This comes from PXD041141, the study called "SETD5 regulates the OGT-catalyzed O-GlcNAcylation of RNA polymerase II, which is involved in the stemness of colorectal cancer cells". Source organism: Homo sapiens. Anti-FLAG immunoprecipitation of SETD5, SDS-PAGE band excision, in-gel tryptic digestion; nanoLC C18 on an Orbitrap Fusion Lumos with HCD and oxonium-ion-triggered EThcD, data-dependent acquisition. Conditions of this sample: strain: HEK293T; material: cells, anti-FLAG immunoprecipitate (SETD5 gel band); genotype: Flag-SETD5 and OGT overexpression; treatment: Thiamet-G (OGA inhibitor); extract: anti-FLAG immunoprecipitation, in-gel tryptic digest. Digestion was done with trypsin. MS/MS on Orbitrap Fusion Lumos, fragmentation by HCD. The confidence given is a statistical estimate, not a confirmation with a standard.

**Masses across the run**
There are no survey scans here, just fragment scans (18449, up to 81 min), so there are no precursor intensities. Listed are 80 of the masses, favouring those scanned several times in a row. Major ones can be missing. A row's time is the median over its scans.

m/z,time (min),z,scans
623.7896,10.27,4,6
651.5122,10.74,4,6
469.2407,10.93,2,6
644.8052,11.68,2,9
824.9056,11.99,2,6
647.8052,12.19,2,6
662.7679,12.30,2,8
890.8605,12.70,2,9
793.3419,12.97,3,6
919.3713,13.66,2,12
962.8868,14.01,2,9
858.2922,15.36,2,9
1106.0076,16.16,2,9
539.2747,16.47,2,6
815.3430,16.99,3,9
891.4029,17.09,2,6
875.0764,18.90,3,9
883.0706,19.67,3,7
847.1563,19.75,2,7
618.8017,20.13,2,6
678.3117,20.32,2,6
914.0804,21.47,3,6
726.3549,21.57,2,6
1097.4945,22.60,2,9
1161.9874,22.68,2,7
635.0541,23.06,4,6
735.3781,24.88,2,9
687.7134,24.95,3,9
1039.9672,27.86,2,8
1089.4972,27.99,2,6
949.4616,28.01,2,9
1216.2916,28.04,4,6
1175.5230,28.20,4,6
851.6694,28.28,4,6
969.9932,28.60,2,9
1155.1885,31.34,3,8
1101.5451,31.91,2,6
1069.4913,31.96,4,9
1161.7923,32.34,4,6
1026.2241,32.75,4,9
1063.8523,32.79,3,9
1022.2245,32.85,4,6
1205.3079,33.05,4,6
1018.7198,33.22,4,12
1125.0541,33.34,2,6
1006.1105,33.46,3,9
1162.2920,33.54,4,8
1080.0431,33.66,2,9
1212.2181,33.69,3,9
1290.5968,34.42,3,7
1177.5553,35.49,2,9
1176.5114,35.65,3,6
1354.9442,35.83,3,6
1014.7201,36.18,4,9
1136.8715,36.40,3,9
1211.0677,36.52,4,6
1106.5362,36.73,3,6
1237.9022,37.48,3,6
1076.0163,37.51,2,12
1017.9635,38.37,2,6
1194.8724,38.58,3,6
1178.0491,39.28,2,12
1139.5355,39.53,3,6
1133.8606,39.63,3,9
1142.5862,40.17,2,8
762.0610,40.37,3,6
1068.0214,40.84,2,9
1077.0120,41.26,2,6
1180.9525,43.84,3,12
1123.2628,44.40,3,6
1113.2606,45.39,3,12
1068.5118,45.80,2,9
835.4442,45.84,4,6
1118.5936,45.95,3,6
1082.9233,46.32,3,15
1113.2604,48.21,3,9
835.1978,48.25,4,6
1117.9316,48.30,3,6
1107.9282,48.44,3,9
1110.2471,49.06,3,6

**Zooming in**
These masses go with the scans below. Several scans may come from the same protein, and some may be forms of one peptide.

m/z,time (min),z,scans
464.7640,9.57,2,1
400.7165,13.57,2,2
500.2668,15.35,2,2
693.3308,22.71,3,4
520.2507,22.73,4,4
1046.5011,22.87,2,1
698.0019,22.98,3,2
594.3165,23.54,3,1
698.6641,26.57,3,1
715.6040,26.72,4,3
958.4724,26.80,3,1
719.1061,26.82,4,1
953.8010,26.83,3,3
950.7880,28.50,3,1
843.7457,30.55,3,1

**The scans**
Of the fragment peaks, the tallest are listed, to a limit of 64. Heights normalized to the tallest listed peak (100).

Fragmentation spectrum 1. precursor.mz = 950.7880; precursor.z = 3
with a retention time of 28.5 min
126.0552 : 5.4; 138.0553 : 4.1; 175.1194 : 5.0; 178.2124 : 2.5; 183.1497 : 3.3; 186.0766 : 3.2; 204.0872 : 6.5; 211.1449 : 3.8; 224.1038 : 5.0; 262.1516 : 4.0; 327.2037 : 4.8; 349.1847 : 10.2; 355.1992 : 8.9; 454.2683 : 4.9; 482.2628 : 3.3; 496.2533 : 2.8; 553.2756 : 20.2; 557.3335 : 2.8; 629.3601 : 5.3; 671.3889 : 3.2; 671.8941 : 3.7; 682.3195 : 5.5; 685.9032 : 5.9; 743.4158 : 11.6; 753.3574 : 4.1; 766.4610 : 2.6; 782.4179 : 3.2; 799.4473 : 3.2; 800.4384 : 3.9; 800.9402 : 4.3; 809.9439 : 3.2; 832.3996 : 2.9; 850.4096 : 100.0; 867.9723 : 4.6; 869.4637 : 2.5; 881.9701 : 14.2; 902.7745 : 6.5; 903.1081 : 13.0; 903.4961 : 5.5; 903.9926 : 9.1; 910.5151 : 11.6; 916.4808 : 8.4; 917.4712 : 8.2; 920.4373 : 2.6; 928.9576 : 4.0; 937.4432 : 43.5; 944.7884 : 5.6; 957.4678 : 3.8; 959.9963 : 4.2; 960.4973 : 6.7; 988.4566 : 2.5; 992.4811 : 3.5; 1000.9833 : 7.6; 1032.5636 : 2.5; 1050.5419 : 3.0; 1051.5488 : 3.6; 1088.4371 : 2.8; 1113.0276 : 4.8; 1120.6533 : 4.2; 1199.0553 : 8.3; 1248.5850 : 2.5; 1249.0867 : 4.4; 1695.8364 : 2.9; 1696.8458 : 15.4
Top candidate: GSPLVGDRKPLHLDGGYC(triox)SPAEGFSSR, 90%
From: Histone-lysine N-methyltransferase SETD5 (SETD5, Q9C0A6)
Peak annotations: y1 = 175.12, internal PL-28 = 183.15, internal PL = 211.14, b3-18 = 224.10, y2 = 262.15, a4 = 327.20, y3 = 349.18, b4 = 355.20, b5 = 454.27, internal PLVGD = 482.26, y4 = 496.25, y5 = 553.28, b12(2+) = 629.36, y6 = 682.32, b13(2+) = 685.90, b14(2+) = 743.42, y7 = 753.36, b8 = 782.42, b16(2+) = 800.44, b16(2+)+i = 800.94, y8-18 = 832.40, y8 = 850.41, b17(2+) = 881.97, y25(3+) = 902.77, y25(3+)+i = 903.11, b9 = 910.52, y9 = 937.44, p-18(3+) = 944.79, b18(2+) = 957.47, b19(2+) = 1000.98, y10 = 1088.44, y20(2+) = 1113.03, b11 = 1120.65, y22(2+) = 1199.06, y23(2+) = 1248.59, y23(2+)+i = 1249.09

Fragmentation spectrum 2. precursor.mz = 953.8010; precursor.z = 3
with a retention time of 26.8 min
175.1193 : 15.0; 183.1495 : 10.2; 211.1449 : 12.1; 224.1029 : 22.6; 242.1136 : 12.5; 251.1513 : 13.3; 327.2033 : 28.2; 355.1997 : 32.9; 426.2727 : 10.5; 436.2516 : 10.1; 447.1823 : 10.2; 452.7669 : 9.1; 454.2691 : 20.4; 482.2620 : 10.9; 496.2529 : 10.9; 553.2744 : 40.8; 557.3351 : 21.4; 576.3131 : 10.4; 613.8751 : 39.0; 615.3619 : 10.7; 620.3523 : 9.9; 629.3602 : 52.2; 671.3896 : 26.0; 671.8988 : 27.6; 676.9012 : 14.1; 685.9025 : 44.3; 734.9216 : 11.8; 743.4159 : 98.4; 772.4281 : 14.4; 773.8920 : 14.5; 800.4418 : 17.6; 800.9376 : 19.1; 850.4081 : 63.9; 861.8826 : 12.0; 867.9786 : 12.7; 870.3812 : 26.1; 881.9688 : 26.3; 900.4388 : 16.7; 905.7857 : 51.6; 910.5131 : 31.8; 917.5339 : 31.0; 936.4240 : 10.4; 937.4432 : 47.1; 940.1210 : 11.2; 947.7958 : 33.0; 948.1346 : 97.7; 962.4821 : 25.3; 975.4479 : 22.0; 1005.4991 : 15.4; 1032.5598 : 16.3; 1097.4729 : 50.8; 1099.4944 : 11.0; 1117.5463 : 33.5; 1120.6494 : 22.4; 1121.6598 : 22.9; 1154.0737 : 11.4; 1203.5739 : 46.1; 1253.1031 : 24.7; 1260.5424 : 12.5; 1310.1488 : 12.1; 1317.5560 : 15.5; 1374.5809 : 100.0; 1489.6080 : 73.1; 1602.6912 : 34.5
Relative to scan 1, the neutral mass is about 9.04 Da heavier. The peaks in common include that scan's b14(2+), b16(2+), b17(2+), y1, y4, y5, y8 and y9. Moved by the same mass, divided by the ion's charge: that scan's b19(2+) to 1005.50, y10 to 1097.47, y20(2+) to 1117.55, y22(2+) to 1203.57, y23(2+) to 1253.10.
Top candidate: GSPLVGDRKPLHLDGGYC(cam)SPAEGFSSR, 99%
From: Histone-lysine N-methyltransferase SETD5 (SETD5, Q9C0A6)
Peak annotations: y1 = 175.12, internal PL-28 = 183.15, internal PL = 211.14, b3-18 = 224.10, b3 = 242.11, internal LH = 251.15, a4 = 327.20, b4 = 355.20, a5 = 426.27, b5-18 = 436.25, b5 = 454.27, internal PLVGD = 482.26, y4 = 496.25, y5 = 553.27, internal PLHLD = 576.31, b12-18(2+) = 620.35, b12(2+) = 629.36, b13-18(2+) = 676.90, b13(2+) = 685.90, b14(2+) = 743.42, b16(2+) = 800.44, b16(2+)+i = 800.94, y8 = 850.41, y16(2+) = 870.38, b17(2+) = 881.97, y25(3+) = 905.79, b9 = 910.51, y9 = 937.44, p-18(3+) = 947.80, p-17(3+) = 948.13, y18(2+) = 975.45, b19(2+) = 1005.50, y10 = 1097.47, y20(2+) = 1117.55, b11 = 1120.65, b11+i = 1121.66, b22(2+) = 1154.07, y22(2+) = 1203.57, y23(2+) = 1253.10, y11 = 1260.54, y12 = 1317.56, y13 = 1374.58, y14 = 1489.61, y15 = 1602.69

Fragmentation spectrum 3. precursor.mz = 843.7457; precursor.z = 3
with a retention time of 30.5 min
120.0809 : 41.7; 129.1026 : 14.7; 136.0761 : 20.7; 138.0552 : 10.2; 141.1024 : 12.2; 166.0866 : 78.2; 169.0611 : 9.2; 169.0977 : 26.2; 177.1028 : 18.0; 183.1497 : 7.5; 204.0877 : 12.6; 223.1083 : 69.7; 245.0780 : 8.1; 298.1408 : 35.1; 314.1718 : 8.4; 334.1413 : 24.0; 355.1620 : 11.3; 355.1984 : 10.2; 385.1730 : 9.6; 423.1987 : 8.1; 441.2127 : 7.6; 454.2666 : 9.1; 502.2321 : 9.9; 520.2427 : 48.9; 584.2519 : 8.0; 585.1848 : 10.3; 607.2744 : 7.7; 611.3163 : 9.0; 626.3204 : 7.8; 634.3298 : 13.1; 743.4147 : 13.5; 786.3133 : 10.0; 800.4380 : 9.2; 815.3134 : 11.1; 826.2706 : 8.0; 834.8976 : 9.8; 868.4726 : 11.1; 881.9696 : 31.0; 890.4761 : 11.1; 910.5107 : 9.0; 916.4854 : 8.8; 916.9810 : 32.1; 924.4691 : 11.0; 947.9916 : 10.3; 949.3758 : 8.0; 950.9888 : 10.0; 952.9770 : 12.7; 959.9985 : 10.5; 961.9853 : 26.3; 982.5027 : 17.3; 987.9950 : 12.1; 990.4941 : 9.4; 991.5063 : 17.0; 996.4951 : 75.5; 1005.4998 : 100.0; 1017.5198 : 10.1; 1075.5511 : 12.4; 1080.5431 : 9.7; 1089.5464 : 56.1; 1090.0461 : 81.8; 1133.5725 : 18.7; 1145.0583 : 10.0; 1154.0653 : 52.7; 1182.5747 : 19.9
Relative to scan 2, the neutral mass is about 330.17 Da lighter. Shared peaks include scan 2's b4, b5, b9, b14(2+), b16(2+), b17(2+), b19(2+) and b22(2+). Moved by the same mass: that scan's y4 to 166.09 (y1 here), y5 to 223.11 (y2 here), y8 to 520.24 (y5 here), y9 to 607.27 (y6 here).
Top candidate: GSPLVGDRKPLHLDGGYC(cam)SPAEGF, 99%
From: Histone-lysine N-methyltransferase SETD5 (SETD5, Q9C0A6)
Peak annotations: imm F = 120.08, imm Y = 136.08, internal PA-28 = 141.10, y1 = 166.09, internal PA = 169.10, y2 = 223.11, internal PAE = 298.14, y3-18 = 334.14, internal PAEG = 355.16, b4 = 355.20, internal SPAE = 385.17, internal HLDG = 423.20, b5 = 454.27, y5-18 = 502.23, y5 = 520.24, y6 = 607.27, b7 = 626.32, b14(2+) = 743.41, b16(2+) = 800.44, b17(2+) = 881.97, b9 = 910.51, b18-18(2+) = 952.98, b18(2+) = 961.99, b19-18(2+) = 996.50, b19(2+) = 1005.50, b21-18(2+) = 1080.54, b21(2+) = 1089.55, b21(2+)+i = 1090.05, b22-18(2+) = 1145.06, b22(2+) = 1154.07, b23(2+) = 1182.57

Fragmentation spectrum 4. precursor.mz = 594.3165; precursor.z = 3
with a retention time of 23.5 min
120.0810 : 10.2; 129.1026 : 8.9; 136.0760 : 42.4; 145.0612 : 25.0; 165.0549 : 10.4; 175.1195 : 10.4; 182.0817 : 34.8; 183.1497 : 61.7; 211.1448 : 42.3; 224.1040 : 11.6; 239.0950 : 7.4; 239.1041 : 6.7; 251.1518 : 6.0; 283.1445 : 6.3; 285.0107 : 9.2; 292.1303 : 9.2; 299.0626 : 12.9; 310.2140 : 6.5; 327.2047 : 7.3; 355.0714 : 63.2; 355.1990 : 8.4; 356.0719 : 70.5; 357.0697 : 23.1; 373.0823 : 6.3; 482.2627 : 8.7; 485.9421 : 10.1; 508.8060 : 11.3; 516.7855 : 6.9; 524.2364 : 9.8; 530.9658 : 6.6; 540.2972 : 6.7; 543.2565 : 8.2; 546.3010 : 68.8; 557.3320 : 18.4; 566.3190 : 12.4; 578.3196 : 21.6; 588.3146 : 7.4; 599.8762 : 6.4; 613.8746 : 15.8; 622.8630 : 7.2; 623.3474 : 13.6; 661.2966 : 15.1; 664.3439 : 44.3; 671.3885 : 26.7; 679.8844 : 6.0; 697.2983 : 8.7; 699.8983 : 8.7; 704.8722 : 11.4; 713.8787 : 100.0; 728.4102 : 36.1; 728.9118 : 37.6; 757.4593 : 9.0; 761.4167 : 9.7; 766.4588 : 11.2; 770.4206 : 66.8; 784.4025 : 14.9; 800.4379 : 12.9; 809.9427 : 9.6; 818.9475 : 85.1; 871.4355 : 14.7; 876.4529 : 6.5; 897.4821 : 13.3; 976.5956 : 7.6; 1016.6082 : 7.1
Against scan 2, the neutral mass is about 1078.45 Da lighter. The peaks in common include scan 2's b4 and b16(2+). Moved by the same mass, divided by the ion's charge: scan 2's y12 to 239.10 (y2 here), y15 to 524.24 (y5 here), y20(2+) to 578.32 (y10(2+) here), y22(2+) to 664.34 (y12(2+) here), y23(2+) to 713.88 (y13(2+) here).
Top candidate: GSPLVGDRKPLHLDGGY, 99%
From: Histone-lysine N-methyltransferase SETD5 (SETD5, Q9C0A6)
Peak annotations: imm Y = 136.08, b2 = 145.06, y1 = 182.08, internal PL-28 = 183.15, internal PL = 211.14, b3-18 = 224.10, y2 = 239.10, internal LH = 251.15, internal PLV = 310.21, a4 = 327.20, b4 = 355.20, internal PLVGD = 482.26, y5 = 524.24, y15(3+) = 546.30, y10(2+) = 578.32, p-18(3+) = 588.31, y6 = 661.30, y12(2+) = 664.34, y13-18(2+) = 704.87, y13(2+) = 713.88, y14-18(2+) = 761.42, y14(2+) = 770.42, b16(2+) = 800.44, y15-18(2+) = 809.94, y15(2+) = 818.95, y8 = 871.44

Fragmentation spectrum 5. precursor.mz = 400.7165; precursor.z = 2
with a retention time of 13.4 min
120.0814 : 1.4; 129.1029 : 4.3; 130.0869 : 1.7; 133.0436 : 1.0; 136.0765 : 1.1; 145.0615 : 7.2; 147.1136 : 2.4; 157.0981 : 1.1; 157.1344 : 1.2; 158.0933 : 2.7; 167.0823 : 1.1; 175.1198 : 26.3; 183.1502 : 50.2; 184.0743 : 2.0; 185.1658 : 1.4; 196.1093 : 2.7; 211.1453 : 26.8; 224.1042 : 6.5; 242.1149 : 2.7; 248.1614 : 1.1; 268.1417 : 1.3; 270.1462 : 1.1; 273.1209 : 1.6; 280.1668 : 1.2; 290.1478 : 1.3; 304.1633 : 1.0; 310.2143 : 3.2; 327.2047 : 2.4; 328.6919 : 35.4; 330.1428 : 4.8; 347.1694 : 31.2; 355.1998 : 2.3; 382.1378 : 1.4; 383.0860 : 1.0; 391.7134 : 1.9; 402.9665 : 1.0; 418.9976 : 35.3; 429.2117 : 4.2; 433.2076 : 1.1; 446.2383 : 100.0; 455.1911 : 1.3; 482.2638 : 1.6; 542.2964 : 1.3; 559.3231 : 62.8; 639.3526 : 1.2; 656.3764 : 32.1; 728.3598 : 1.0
Against scan 4, the neutral mass is about 980.51 Da lighter. The peaks in common include scan 4's b2 and b4. Shifted by that mass, divided by the ion's charge: that scan's y14(2+) to 280.17 (y5(2+) here), y15(2+) to 328.69 (y6(2+) here).
Top candidate: GSPLVGDR, 99%
From: Histone-lysine N-methyltransferase SETD5 (SETD5, Q9C0A6)
Peak annotations: internal VG-28 = 129.10, b2 = 145.06, internal VG = 157.10, y1-17 = 158.09, y1 = 175.12, internal PL-28 = 183.15, internal PL = 211.15, b3-18 = 224.10, b3 = 242.11, y2-17 = 273.12, y5(2+) = 280.17, y2 = 290.15, internal PLV = 310.21, a4 = 327.20, y6(2+) = 328.69, y3-17 = 330.14, y3 = 347.17, b4 = 355.20, p-18(2+) = 391.71, y4-17 = 429.21, y4 = 446.24, internal PLVGD = 482.26, y5-17 = 542.30, y5 = 559.32, y6-17 = 639.35, y6 = 656.38

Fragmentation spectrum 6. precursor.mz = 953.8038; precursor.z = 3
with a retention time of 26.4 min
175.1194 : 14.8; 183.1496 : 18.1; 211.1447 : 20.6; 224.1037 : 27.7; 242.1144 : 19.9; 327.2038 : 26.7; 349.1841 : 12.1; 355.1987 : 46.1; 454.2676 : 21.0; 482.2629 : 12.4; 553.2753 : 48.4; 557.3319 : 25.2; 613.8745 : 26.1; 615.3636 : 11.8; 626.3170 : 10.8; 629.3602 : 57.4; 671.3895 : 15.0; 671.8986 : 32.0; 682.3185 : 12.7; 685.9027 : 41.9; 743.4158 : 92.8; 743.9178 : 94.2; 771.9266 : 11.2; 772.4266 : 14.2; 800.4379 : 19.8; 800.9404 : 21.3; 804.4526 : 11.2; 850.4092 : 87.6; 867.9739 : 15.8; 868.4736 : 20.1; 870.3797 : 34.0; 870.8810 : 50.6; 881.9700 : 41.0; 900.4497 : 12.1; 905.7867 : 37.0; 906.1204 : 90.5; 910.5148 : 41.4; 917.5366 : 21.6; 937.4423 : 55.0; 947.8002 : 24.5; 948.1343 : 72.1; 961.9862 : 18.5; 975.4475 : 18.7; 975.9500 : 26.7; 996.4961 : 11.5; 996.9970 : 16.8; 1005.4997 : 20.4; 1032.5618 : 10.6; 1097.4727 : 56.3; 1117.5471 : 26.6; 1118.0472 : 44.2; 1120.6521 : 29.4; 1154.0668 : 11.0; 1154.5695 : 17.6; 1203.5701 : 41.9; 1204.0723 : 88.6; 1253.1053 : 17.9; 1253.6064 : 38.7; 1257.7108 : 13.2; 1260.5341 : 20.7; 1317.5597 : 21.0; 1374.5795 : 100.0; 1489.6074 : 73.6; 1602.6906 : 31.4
Same precursor as scan 2 and at about the same time. The peaks in common include scan 2's y14, y15, y16(2+), y18(2+), y20(2+), y22(2+), y23(2+) and y25(3+).
Top candidate: GSPLVGDRKPLHLDGGYC(cam)SPAEGFSSR, 99%
From: Histone-lysine N-methyltransferase SETD5 (SETD5, Q9C0A6)
Peak annotations: y1 = 175.12, internal PL-28 = 183.15, internal PL = 211.14, b3-18 = 224.10, b3 = 242.11, a4 = 327.20, y3 = 349.18, b4 = 355.20, b5 = 454.27, internal PLVGD = 482.26, y5 = 553.28, b7 = 626.32, b12(2+) = 629.36, y6 = 682.32, b13(2+) = 685.90, b14(2+) = 743.42, b14(2+)+i = 743.92, b15(2+) = 771.93, b15(2+)+i = 772.43, b16(2+) = 800.44, b16(2+)+i = 800.94, y8 = 850.41, y16(2+) = 870.38, y16(2+)+i = 870.88, b17(2+) = 881.97, y25(3+) = 905.79, y25(3+)+i = 906.12, b9 = 910.51, y9 = 937.44, p-18(3+) = 947.80, p-17(3+) = 948.13, b18(2+) = 961.99, y18(2+) = 975.45, y18(2+)+i = 975.95, b19-18(2+) = 996.50, b19-17(2+) = 997.00, b19(2+) = 1005.50, y10 = 1097.47, y20(2+) = 1117.55, y20(2+)+i = 1118.05, b11 = 1120.65, b22(2+) = 1154.07, b22(2+)+i = 1154.57, y22(2+) = 1203.57, y22(2+)+i = 1204.07, y23(2+) = 1253.11, y23(2+)+i = 1253.61, b12 = 1257.71, y11 = 1260.53, y12 = 1317.56, y13 = 1374.58, y14 = 1489.61, y15 = 1602.69

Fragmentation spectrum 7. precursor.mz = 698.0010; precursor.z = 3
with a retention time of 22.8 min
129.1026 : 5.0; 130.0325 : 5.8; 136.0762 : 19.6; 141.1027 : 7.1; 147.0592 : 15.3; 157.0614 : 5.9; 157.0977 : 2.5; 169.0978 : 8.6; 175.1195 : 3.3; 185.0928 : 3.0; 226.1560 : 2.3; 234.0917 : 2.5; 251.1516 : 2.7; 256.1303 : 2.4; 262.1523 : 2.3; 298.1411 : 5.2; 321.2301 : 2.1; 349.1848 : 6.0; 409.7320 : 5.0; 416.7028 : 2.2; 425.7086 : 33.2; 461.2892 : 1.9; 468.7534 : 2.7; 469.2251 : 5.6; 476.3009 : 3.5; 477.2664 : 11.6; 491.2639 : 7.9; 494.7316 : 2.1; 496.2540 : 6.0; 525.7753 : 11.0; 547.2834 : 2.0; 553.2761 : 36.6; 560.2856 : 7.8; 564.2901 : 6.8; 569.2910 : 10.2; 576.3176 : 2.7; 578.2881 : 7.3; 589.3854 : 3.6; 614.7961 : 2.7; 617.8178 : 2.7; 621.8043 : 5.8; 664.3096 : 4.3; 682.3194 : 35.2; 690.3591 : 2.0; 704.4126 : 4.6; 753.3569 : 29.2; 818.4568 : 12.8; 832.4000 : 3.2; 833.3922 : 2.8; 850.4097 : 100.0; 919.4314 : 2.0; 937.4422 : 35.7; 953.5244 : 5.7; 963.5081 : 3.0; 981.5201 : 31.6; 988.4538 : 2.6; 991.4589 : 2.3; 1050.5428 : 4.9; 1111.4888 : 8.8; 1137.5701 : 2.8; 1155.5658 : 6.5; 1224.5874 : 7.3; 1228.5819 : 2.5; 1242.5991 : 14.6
Against scan 2, this peptide measures about 767.40 Da lighter. Recurring here: that scan's y1, y4, y5, y8 and y9. Shifted by that mass, divided by the ion's charge: that scan's b19(2+) to 621.80 (b11(2+) here).
Top candidate: KPLHLDGGYC(pam)SPAEGFSSR, 90%
From: Histone-lysine N-methyltransferase SETD5 (SETD5, Q9C0A6)
Peak annotations: imm Y = 136.08, internal PA-28 = 141.10, internal SP-28 = 157.10, internal PA = 169.10, y1 = 175.12, internal SP = 185.09, b2 = 226.16, internal LH = 251.15, internal SPA = 256.13, y2 = 262.15, internal PAE = 298.14, b3-18 = 321.23, y3 = 349.18, b8(2+) = 409.73, y8-18(2+) = 416.70, y8(2+) = 425.71, internal PLHL = 461.29, y9(2+) = 469.23, b4 = 476.30, b9(2+) = 491.26, y4 = 496.25, y5 = 553.28, internal PLHLD = 576.32, b10(2+) = 578.29, b5 = 589.39, b11(2+) = 621.80, y6-18 = 664.31, y6 = 682.32, b6 = 704.41, y7 = 753.36, b8 = 818.46, y8-18 = 832.40, y8 = 850.41, y9-18 = 919.43, y9 = 937.44, a9 = 953.52, b9-18 = 963.51, b9 = 981.52, y10 = 1111.49, b10 = 1155.57, b11-18 = 1224.59, b11 = 1242.60

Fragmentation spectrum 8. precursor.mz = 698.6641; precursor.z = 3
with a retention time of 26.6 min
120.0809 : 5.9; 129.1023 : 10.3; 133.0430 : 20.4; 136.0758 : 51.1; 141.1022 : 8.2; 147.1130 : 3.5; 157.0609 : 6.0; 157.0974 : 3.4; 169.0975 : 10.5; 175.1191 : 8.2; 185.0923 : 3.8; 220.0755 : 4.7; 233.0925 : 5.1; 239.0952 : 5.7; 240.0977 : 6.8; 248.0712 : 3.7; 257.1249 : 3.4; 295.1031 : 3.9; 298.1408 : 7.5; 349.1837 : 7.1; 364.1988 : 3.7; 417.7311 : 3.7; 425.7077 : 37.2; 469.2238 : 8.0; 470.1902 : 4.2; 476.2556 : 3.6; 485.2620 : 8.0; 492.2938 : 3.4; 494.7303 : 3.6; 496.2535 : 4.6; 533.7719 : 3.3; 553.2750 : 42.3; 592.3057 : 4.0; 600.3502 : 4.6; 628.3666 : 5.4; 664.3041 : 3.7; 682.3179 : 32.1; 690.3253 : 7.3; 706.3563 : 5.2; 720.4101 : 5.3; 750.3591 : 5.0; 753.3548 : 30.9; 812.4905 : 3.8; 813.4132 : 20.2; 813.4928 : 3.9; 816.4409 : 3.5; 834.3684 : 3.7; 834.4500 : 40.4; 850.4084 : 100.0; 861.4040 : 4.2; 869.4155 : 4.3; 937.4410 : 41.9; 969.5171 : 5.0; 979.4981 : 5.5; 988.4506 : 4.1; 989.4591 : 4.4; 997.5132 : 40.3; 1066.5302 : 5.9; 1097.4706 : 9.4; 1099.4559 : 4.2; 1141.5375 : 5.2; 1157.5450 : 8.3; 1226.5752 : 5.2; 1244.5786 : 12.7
Against scan 7, the neutral mass is about 1.99 Da heavier. Recurring here: that scan's y4, y5, y6, y7, y8, y8(2+), y9 and y9(2+). Shifted by that mass: scan 7's b10 to 1157.55, b11 to 1244.58.
Top candidate: KPLH(ox)LDGGYC(cam)SPAEGFSSR, 50%; else KP(ox)LHLDGGYC(cam)SPAEGFSSR, 20%
The fragments leave the site open.
From: Histone-lysine N-methyltransferase SETD5 (SETD5, Q9C0A6), if the peptide is right
Peak annotations under the best match: imm F = 120.08, imm C(cam) = 133.04, imm Y = 136.08, internal PA-28 = 141.10, internal SP-28 = 157.10, internal PA = 169.10, y1 = 175.12, internal SP = 185.09, internal C(cam)S-28 = 220.08, internal C(cam)S = 248.07, internal PAE = 298.14, y3 = 349.18, internal PLH(ox) = 364.20, b8(2+) = 417.73, y8(2+) = 425.71, y9(2+) = 469.22, b4 = 492.29, y4 = 496.25, y5 = 553.28, y6-18 = 664.30, y6 = 682.32, b6 = 720.41, y7 = 753.35, b8-18 = 816.44, b8 = 834.45, y8 = 850.41, y9 = 937.44, a9 = 969.52, b9-18 = 979.50, b9 = 997.51, y10 = 1097.47, b10 = 1157.55, b11-18 = 1226.58, b11 = 1244.58

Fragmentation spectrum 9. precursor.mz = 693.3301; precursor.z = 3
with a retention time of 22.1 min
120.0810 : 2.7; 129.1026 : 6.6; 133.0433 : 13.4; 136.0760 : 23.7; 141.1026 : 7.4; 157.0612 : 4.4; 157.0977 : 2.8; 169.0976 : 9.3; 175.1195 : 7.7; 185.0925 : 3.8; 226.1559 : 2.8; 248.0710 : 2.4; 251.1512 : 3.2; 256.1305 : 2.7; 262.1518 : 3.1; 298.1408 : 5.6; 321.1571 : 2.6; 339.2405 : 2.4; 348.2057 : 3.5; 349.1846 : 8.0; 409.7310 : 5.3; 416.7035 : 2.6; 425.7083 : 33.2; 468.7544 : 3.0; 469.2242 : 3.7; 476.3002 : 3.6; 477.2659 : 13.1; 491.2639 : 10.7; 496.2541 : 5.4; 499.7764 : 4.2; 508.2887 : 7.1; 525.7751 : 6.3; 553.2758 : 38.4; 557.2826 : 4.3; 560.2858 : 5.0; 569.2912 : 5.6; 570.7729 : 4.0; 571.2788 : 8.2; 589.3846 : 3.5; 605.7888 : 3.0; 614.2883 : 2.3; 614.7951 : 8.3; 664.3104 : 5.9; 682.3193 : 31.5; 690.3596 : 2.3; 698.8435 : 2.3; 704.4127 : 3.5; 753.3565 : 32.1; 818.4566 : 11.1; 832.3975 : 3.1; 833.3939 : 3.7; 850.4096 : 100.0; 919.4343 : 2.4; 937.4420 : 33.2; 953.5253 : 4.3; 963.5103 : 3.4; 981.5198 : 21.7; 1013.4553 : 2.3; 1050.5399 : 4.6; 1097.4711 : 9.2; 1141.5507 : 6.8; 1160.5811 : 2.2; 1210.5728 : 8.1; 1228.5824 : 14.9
Relative to scan 7, this peptide measures about 14.01 Da lighter. The peaks in common include scan 7's y4, y5, y6, y7, y8, y8(2+), y9 and y9(2+). Moved by the same mass, divided by the ion's charge: scan 7's b10 to 1141.55, b10(2+) to 571.28, b11 to 1228.58, b11(2+) to 614.80, y10 to 1097.47.
Top candidate: KPLHLDGGYC(cam)SPAEGFSSR, 99%
From: Histone-lysine N-methyltransferase SETD5 (SETD5, Q9C0A6)
Peak annotations: imm F = 120.08, imm C(cam) = 133.04, imm Y = 136.08, internal PA-28 = 141.10, internal SP-28 = 157.10, internal PA = 169.10, y1 = 175.12, internal SP = 185.09, b2 = 226.16, internal C(cam)S = 248.07, internal LH = 251.15, internal SPA = 256.13, y2 = 262.15, internal PAE = 298.14, b3 = 339.24, internal PLH = 348.21, y3 = 349.18, b8(2+) = 409.73, y8-18(2+) = 416.70, y8(2+) = 425.71, y9(2+) = 469.22, b4 = 476.30, b9(2+) = 491.26, y4 = 496.25, y5 = 553.28, b10(2+) = 571.28, b5 = 589.38, b11-18(2+) = 605.79, b11(2+) = 614.80, y6-18 = 664.31, y6 = 682.32, b13(2+) = 698.84, b6 = 704.41, y7 = 753.36, b8 = 818.46, y8-18 = 832.40, y8 = 850.41, y9-18 = 919.43, y9 = 937.44, a9 = 953.53, b9-18 = 963.51, b9 = 981.52, y10 = 1097.47, b10 = 1141.55, b11-18 = 1210.57, b11 = 1228.58

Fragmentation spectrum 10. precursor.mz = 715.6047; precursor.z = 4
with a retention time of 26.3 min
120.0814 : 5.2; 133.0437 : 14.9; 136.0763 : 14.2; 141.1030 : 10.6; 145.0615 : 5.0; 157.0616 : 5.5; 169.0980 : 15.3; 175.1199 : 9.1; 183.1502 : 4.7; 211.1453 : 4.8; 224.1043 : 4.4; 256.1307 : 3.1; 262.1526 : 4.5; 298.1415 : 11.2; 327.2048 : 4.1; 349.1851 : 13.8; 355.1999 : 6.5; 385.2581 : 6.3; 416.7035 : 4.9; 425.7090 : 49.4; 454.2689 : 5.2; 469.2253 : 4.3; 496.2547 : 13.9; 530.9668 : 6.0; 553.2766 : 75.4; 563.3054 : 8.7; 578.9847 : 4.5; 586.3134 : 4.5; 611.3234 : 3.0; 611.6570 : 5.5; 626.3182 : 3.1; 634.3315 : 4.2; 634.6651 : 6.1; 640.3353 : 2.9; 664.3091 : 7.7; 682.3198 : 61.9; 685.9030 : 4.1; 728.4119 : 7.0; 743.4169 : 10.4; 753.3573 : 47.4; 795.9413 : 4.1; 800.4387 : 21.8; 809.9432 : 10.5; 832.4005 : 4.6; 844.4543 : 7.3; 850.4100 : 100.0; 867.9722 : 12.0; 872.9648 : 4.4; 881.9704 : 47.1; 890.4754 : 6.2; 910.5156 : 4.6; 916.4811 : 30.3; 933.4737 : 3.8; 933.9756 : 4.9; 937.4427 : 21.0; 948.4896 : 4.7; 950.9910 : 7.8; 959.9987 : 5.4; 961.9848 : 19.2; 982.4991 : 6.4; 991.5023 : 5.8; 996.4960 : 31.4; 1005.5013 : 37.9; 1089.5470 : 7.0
Same neutral mass as scan 6, at another charge and at about the same time. The peaks in common include that scan's b18(2+), b19(2+), y1, y3, y5, y6, y8 and y9.
Top candidate: GSPLVGDRKPLHLDGGYC(cam)SPAEGFSSR, 99%
From: Histone-lysine N-methyltransferase SETD5 (SETD5, Q9C0A6)
Peak annotations: imm F = 120.08, imm C(cam) = 133.04, imm Y = 136.08, internal PA-28 = 141.10, b2 = 145.06, internal PA = 169.10, y1 = 175.12, internal PL-28 = 183.15, internal PL = 211.15, b3-18 = 224.10, internal SPA = 256.13, y2 = 262.15, internal PAE = 298.14, a4 = 327.20, y3 = 349.19, b4 = 355.20, y8-18(2+) = 416.70, y8(2+) = 425.71, b5 = 454.27, y9(2+) = 469.23, y4 = 496.25, y5 = 553.28, b7 = 626.32, y6-18 = 664.31, y6 = 682.32, b13(2+) = 685.90, b14(2+) = 743.42, y7 = 753.36, b16(2+) = 800.44, y8-18 = 832.40, y8 = 850.41, b17-18(2+) = 872.96, b17(2+) = 881.97, b9 = 910.52, y9 = 937.44, b18(2+) = 961.98, b19-18(2+) = 996.50, b19(2+) = 1005.50, b21(2+) = 1089.55

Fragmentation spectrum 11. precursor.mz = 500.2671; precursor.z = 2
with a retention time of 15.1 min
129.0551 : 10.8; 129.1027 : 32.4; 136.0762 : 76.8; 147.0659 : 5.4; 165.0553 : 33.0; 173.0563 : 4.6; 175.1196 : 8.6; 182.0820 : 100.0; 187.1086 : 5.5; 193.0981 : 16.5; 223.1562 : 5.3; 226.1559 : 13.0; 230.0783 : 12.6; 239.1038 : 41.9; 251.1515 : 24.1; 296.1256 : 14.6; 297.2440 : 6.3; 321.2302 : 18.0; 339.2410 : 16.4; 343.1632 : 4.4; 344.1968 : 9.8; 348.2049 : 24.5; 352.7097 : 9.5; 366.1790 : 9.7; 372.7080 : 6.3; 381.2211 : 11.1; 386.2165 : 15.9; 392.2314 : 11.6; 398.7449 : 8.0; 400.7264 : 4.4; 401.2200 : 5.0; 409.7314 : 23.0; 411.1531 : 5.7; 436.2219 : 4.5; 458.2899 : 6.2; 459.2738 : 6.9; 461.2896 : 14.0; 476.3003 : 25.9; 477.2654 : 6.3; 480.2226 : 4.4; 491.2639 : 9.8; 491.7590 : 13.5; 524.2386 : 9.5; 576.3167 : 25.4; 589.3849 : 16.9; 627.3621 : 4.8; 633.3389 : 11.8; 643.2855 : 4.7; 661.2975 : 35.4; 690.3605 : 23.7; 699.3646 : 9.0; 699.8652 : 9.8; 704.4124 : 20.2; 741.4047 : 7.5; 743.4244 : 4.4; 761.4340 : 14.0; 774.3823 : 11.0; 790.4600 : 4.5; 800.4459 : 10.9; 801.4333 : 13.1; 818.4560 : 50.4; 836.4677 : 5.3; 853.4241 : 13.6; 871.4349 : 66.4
Compared with scan 4, the neutral mass is about 781.41 Da lighter. Recurring here: that scan's y1, y2, y5, y6 and y8. Moved by the same mass, divided by the ion's charge: scan 4's b16(2+) to 409.73 (b8(2+) here).
Top candidate: KPLHLDGGY, 99%
From: Histone-lysine N-methyltransferase SETD5 (SETD5, Q9C0A6)
Peak annotations: imm Y = 136.08, internal DG = 173.06, y1 = 182.08, internal LH-28 = 223.16, b2 = 226.16, internal DGG = 230.08, y2 = 239.10, internal LH = 251.15, y3 = 296.13, b3-18 = 321.23, b3 = 339.24, internal LDGG = 343.16, b6-17(2+) = 344.20, internal PLH = 348.20, b6(2+) = 352.71, internal HLD = 366.18, b7-17(2+) = 372.71, b7(2+) = 381.22, b8-18(2+) = 400.73, b8-17(2+) = 401.22, b8(2+) = 409.73, y4 = 411.15, y8(2+) = 436.22, b4-18 = 458.29, b4-17 = 459.27, internal PLHL = 461.29, b4 = 476.30, p-18(2+) = 491.26, p-17(2+) = 491.76, y5 = 524.24, internal PLHLD = 576.32, b5 = 589.38, internal PLHLDG = 633.34, y6-18 = 643.29, y6 = 661.30, b6 = 704.41, b7-18 = 743.42, b7 = 761.43, y7 = 774.38, a8 = 790.46, b8-18 = 800.45, b8-17 = 801.43, b8 = 818.46, y8-18 = 853.42, y8 = 871.43

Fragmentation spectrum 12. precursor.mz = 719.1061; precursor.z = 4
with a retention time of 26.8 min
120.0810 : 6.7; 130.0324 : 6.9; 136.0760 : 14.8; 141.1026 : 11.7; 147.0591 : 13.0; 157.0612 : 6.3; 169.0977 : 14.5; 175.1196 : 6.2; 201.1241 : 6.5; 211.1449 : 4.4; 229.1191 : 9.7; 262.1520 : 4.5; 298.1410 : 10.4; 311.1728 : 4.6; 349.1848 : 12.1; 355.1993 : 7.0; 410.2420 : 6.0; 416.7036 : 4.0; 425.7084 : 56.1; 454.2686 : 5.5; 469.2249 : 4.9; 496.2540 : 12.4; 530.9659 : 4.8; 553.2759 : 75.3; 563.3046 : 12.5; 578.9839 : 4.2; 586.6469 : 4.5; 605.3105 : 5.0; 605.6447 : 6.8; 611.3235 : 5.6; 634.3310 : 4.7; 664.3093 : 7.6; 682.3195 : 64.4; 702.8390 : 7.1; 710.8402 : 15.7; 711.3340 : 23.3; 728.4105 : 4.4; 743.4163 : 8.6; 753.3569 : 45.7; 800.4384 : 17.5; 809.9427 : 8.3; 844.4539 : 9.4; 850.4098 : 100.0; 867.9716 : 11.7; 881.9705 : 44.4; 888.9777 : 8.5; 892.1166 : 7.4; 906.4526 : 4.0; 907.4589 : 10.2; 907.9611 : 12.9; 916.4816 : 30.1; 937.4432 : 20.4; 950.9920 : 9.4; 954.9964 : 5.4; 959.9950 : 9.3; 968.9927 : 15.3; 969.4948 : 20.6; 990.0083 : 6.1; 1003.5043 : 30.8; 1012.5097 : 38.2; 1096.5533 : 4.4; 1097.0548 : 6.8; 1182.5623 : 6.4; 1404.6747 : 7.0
Relative to scan 10, this peptide measures about 14.01 Da heavier. Recurring here: that scan's y4, y5, y6, y7, y8, y8(2+), y9 and y9(2+). Moved by the same mass, divided by the ion's charge: that scan's b18(2+) to 968.99, b19(2+) to 1012.51, b21(2+) to 1096.55.
Top candidate: GSPLVGDRKPLHLDGGYC(pam)SPAEGFSSR, 90%
From: Histone-lysine N-methyltransferase SETD5 (SETD5, Q9C0A6)
Peak annotations: imm F = 120.08, imm Y = 136.08, internal PA-28 = 141.10, internal PA = 169.10, y1 = 175.12, internal LD-28 = 201.12, internal PL = 211.14, internal LD = 229.12, y2 = 262.15, internal PAE = 298.14, y3 = 349.18, b4 = 355.20, y8-18(2+) = 416.70, y8(2+) = 425.71, b5 = 454.27, y9(2+) = 469.22, y4 = 496.25, y5 = 553.28, y6-18 = 664.31, y6 = 682.32, b14(2+) = 743.42, y7 = 753.36, b16(2+) = 800.44, y8 = 850.41, b17(2+) = 881.97, y9 = 937.44, b18-18(2+) = 960.00, b18(2+) = 968.99, b18(2+)+i = 969.49, b19-18(2+) = 1003.50, b19(2+) = 1012.51, b21(2+) = 1096.55, b21(2+)+i = 1097.05

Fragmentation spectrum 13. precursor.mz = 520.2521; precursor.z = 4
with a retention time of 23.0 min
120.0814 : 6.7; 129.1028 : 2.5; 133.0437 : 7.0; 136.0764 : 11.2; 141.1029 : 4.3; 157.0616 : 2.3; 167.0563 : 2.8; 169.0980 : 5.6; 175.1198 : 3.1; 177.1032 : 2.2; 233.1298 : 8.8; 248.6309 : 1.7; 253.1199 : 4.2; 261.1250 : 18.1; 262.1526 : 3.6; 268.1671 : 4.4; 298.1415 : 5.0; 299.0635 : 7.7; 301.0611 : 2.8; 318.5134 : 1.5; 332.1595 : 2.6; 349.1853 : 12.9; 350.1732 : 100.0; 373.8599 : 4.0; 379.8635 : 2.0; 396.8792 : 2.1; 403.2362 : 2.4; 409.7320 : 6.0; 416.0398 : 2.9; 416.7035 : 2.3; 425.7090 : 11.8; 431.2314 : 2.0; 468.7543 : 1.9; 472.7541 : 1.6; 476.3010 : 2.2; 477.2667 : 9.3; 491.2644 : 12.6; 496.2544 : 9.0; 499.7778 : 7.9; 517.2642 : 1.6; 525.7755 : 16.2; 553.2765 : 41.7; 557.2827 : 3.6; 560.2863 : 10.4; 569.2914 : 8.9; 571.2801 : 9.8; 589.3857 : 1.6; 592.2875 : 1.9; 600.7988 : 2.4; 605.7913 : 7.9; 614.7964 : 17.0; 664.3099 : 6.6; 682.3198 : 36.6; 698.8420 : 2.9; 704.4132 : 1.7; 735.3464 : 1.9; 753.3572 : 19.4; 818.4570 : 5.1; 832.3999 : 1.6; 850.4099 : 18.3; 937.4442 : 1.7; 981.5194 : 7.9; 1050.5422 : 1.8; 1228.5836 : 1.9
Same neutral mass as scan 9, in a different charge state. Recurring here: scan 9's y3, y4, y5, y6, y7, y8, y8(2+) and y9.
Top candidate: KPLHLDGGYC(cam)SPAEGFSSR, 99%
From: Histone-lysine N-methyltransferase SETD5 (SETD5, Q9C0A6)
Peak annotations: imm F = 120.08, imm C(cam) = 133.04, imm Y = 136.08, internal PA-28 = 141.10, internal PA = 169.10, y1 = 175.12, y4(2+) = 248.63, y2 = 262.15, internal PAE = 298.14, y3-17 = 332.16, y3 = 349.19, b8(2+) = 409.73, y8-18(2+) = 416.70, y8(2+) = 425.71, b4 = 476.30, b9(2+) = 491.26, y4 = 496.25, y5 = 553.28, b10(2+) = 571.28, b5 = 589.39, b11-18(2+) = 605.79, b11(2+) = 614.80, y6-18 = 664.31, y6 = 682.32, b13(2+) = 698.84, b6 = 704.41, y7-18 = 735.35, y7 = 753.36, b8 = 818.46, y8-18 = 832.40, y8 = 850.41, y9 = 937.44, b9 = 981.52, b11 = 1228.58

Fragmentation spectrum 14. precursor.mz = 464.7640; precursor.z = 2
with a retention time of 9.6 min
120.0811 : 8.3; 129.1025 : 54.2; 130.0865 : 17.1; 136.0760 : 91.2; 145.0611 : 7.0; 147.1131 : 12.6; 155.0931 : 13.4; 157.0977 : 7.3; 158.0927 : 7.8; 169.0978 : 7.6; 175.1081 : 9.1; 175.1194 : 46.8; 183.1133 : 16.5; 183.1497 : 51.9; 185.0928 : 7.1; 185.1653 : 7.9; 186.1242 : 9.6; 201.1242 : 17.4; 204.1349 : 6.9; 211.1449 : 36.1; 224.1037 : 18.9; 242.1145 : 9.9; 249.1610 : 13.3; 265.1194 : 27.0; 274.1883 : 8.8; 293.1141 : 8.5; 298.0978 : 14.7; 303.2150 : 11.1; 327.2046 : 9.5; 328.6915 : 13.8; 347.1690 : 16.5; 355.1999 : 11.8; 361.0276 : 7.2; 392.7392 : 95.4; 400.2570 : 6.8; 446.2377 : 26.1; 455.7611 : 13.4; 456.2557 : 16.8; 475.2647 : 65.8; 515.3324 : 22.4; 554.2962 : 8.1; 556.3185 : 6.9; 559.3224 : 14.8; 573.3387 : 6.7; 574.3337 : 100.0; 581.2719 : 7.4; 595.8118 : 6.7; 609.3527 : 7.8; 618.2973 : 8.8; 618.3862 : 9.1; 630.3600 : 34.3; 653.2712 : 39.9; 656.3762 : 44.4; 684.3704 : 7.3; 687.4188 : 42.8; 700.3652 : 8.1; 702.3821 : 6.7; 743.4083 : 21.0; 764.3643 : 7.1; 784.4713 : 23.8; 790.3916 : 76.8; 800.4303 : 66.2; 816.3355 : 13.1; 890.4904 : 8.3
Against scan 5, this peptide measures about 128.10 Da heavier. Shared peaks include that scan's b2, b3 and b4. Moved by the same mass: scan 5's y1 to 303.22 (y2 here), y3 to 475.26 (y4 here), y4 to 574.33 (y5 here), y5 to 687.42 (y6 here), y6 to 784.47 (y7 here).
Top candidate: GSPLVGDRK, 99%
From: Histone-lysine N-methyltransferase SETD5 (SETD5, Q9C0A6)
Peak annotations: y1-18 = 129.10, y1-17 = 130.09, b2 = 145.06, y1 = 147.11, b3-18 = 224.10, b3 = 242.11, y2 = 303.22, a4 = 327.20, b4 = 355.20, y7(2+) = 392.74, p-18(2+) = 455.76, p-17(2+) = 456.26, y4 = 475.26, y5-18 = 556.32, y5 = 574.33, y6 = 687.42, y7 = 784.47

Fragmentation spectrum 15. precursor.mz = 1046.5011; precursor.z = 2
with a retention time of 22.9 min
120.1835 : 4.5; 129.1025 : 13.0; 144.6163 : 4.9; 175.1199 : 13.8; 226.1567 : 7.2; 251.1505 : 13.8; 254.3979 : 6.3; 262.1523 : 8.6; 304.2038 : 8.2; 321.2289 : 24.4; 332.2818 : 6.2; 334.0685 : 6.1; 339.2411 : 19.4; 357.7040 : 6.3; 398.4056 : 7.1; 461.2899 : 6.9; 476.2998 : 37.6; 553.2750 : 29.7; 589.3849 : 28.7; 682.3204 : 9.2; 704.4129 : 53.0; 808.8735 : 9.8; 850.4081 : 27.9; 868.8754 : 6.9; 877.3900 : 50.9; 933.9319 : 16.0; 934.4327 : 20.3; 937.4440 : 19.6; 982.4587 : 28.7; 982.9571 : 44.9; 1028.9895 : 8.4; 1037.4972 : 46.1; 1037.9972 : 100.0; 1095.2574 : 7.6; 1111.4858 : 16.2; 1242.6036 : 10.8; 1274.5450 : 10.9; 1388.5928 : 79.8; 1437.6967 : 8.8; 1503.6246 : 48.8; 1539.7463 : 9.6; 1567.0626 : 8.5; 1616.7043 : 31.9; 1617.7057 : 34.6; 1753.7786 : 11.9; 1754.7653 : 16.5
Same neutral mass as scan 7, at another charge and at about the same time. Shared peaks include scan 7's b11, y1, y2, y5, y6, y8, y9 and y10.
Top candidate: KPLHLDGGYC(pam)SPAEGFSSR, 90%
From: Histone-lysine N-methyltransferase SETD5 (SETD5, Q9C0A6)
Peak annotations: y1 = 175.12, b2 = 226.16, internal LH = 251.15, y2 = 262.15, b3-18 = 321.23, b3 = 339.24, internal PLHL = 461.29, b4 = 476.30, y5 = 553.28, b5 = 589.38, y6 = 682.32, b6 = 704.41, y8 = 850.41, y16-17(2+) = 868.88, y16(2+) = 877.39, y17(2+) = 933.93, y17(2+)+i = 934.43, y9 = 937.44, y18(2+) = 982.46, y18(2+)+i = 982.96, p-18(2+) = 1037.50, p-17(2+) = 1038.00, y10 = 1111.49, b11 = 1242.60, y11 = 1274.55, y13 = 1388.59, y14 = 1503.62, b14 = 1539.75, y15 = 1616.70, y15+i = 1617.71, y16 = 1753.78

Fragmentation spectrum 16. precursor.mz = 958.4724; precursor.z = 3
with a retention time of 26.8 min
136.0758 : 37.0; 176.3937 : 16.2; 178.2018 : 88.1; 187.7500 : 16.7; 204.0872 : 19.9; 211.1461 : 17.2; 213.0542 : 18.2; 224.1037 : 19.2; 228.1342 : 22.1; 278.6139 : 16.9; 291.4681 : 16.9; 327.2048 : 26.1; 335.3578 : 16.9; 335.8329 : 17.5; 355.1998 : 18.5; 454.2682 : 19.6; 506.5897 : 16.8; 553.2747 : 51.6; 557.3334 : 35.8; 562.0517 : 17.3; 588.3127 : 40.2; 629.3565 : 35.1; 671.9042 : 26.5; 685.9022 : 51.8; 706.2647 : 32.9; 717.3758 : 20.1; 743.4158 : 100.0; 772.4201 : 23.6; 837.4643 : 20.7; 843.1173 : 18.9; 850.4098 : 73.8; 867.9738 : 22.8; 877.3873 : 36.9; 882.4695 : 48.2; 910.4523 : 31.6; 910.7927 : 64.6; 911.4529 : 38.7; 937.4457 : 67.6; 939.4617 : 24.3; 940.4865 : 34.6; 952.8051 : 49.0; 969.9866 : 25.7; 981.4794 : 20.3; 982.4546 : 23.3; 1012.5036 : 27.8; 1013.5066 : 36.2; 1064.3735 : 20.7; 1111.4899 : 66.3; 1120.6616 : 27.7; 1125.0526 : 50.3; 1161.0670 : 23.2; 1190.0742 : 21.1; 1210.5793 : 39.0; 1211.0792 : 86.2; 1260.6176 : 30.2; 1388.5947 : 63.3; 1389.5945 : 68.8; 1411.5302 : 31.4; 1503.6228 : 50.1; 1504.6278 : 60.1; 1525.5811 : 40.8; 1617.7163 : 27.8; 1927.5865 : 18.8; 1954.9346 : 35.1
Top candidate: GSPLVGDRKPLHLDGGYC(pam)SPAEGFSSR, 40%
From: Histone-lysine N-methyltransferase SETD5 (SETD5, Q9C0A6), if the peptide is right
Peak annotations: imm Y = 136.08, b3-18 = 224.10, a4 = 327.20, b4 = 355.20, b5 = 454.27, y5 = 553.27, b12(2+) = 629.36, b13(2+) = 685.90, b14(2+) = 743.42, y8 = 850.41, y16(2+) = 877.39, y25(3+) = 910.45, y25(3+)+i = 910.79, y9 = 937.45, y26(3+) = 939.46, p-17(3+) = 952.81, y18(2+) = 982.45, b19(2+) = 1012.50, y10 = 1111.49, b11 = 1120.66, b22(2+) = 1161.07, y22(2+) = 1210.58, y22(2+)+i = 1211.08, y13 = 1388.59, y13+i = 1389.59, y14 = 1503.62, y14+i = 1504.63

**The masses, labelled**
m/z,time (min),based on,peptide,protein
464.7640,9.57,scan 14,GSPLVGDRK,SETD5
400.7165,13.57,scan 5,GSPLVGDR,SETD5
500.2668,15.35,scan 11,KPLHLDGGY,SETD5
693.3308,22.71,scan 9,KPLHLDGGYC(cam)SPAEGFSSR,SETD5
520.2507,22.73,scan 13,KPLHLDGGYC(cam)SPAEGFSSR,SETD5
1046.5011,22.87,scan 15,KPLHLDGGYC(pam)SPAEGFSSR,SETD5
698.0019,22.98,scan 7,KPLHLDGGYC(pam)SPAEGFSSR,SETD5
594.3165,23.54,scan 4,GSPLVGDRKPLHLDGGY,SETD5
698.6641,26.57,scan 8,KPLH(ox)LDGGYC(cam)SPAEGFSSR (uncertain),"SETD5, if the peptide is right"
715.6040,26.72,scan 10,GSPLVGDRKPLHLDGGYC(cam)SPAEGFSSR,SETD5
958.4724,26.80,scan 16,GSPLVGDRKPLHLDGGYC(pam)SPAEGFSSR (only a guess),"SETD5, if the peptide is right"
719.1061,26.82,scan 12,GSPLVGDRKPLHLDGGYC(pam)SPAEGFSSR,SETD5
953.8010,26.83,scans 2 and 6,GSPLVGDRKPLHLDGGYC(cam)SPAEGFSSR,SETD5
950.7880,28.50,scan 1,GSPLVGDRKPLHLDGGYC(triox)SPAEGFSSR,SETD5
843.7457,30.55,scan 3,GSPLVGDRKPLHLDGGYC(cam)SPAEGF,SETD5

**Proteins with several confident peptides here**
- Scans 1, 2, 3, 4, 5, 6, 7, 9, 10, 11, 12, 13, 14 and 15: 7 peptides of Histone-lysine N-methyltransferase SETD5 (SETD5, Q9C0A6). These scans cover residues 1002-1028 of its 1442 residues. Scans 8 and 16 may belong here too.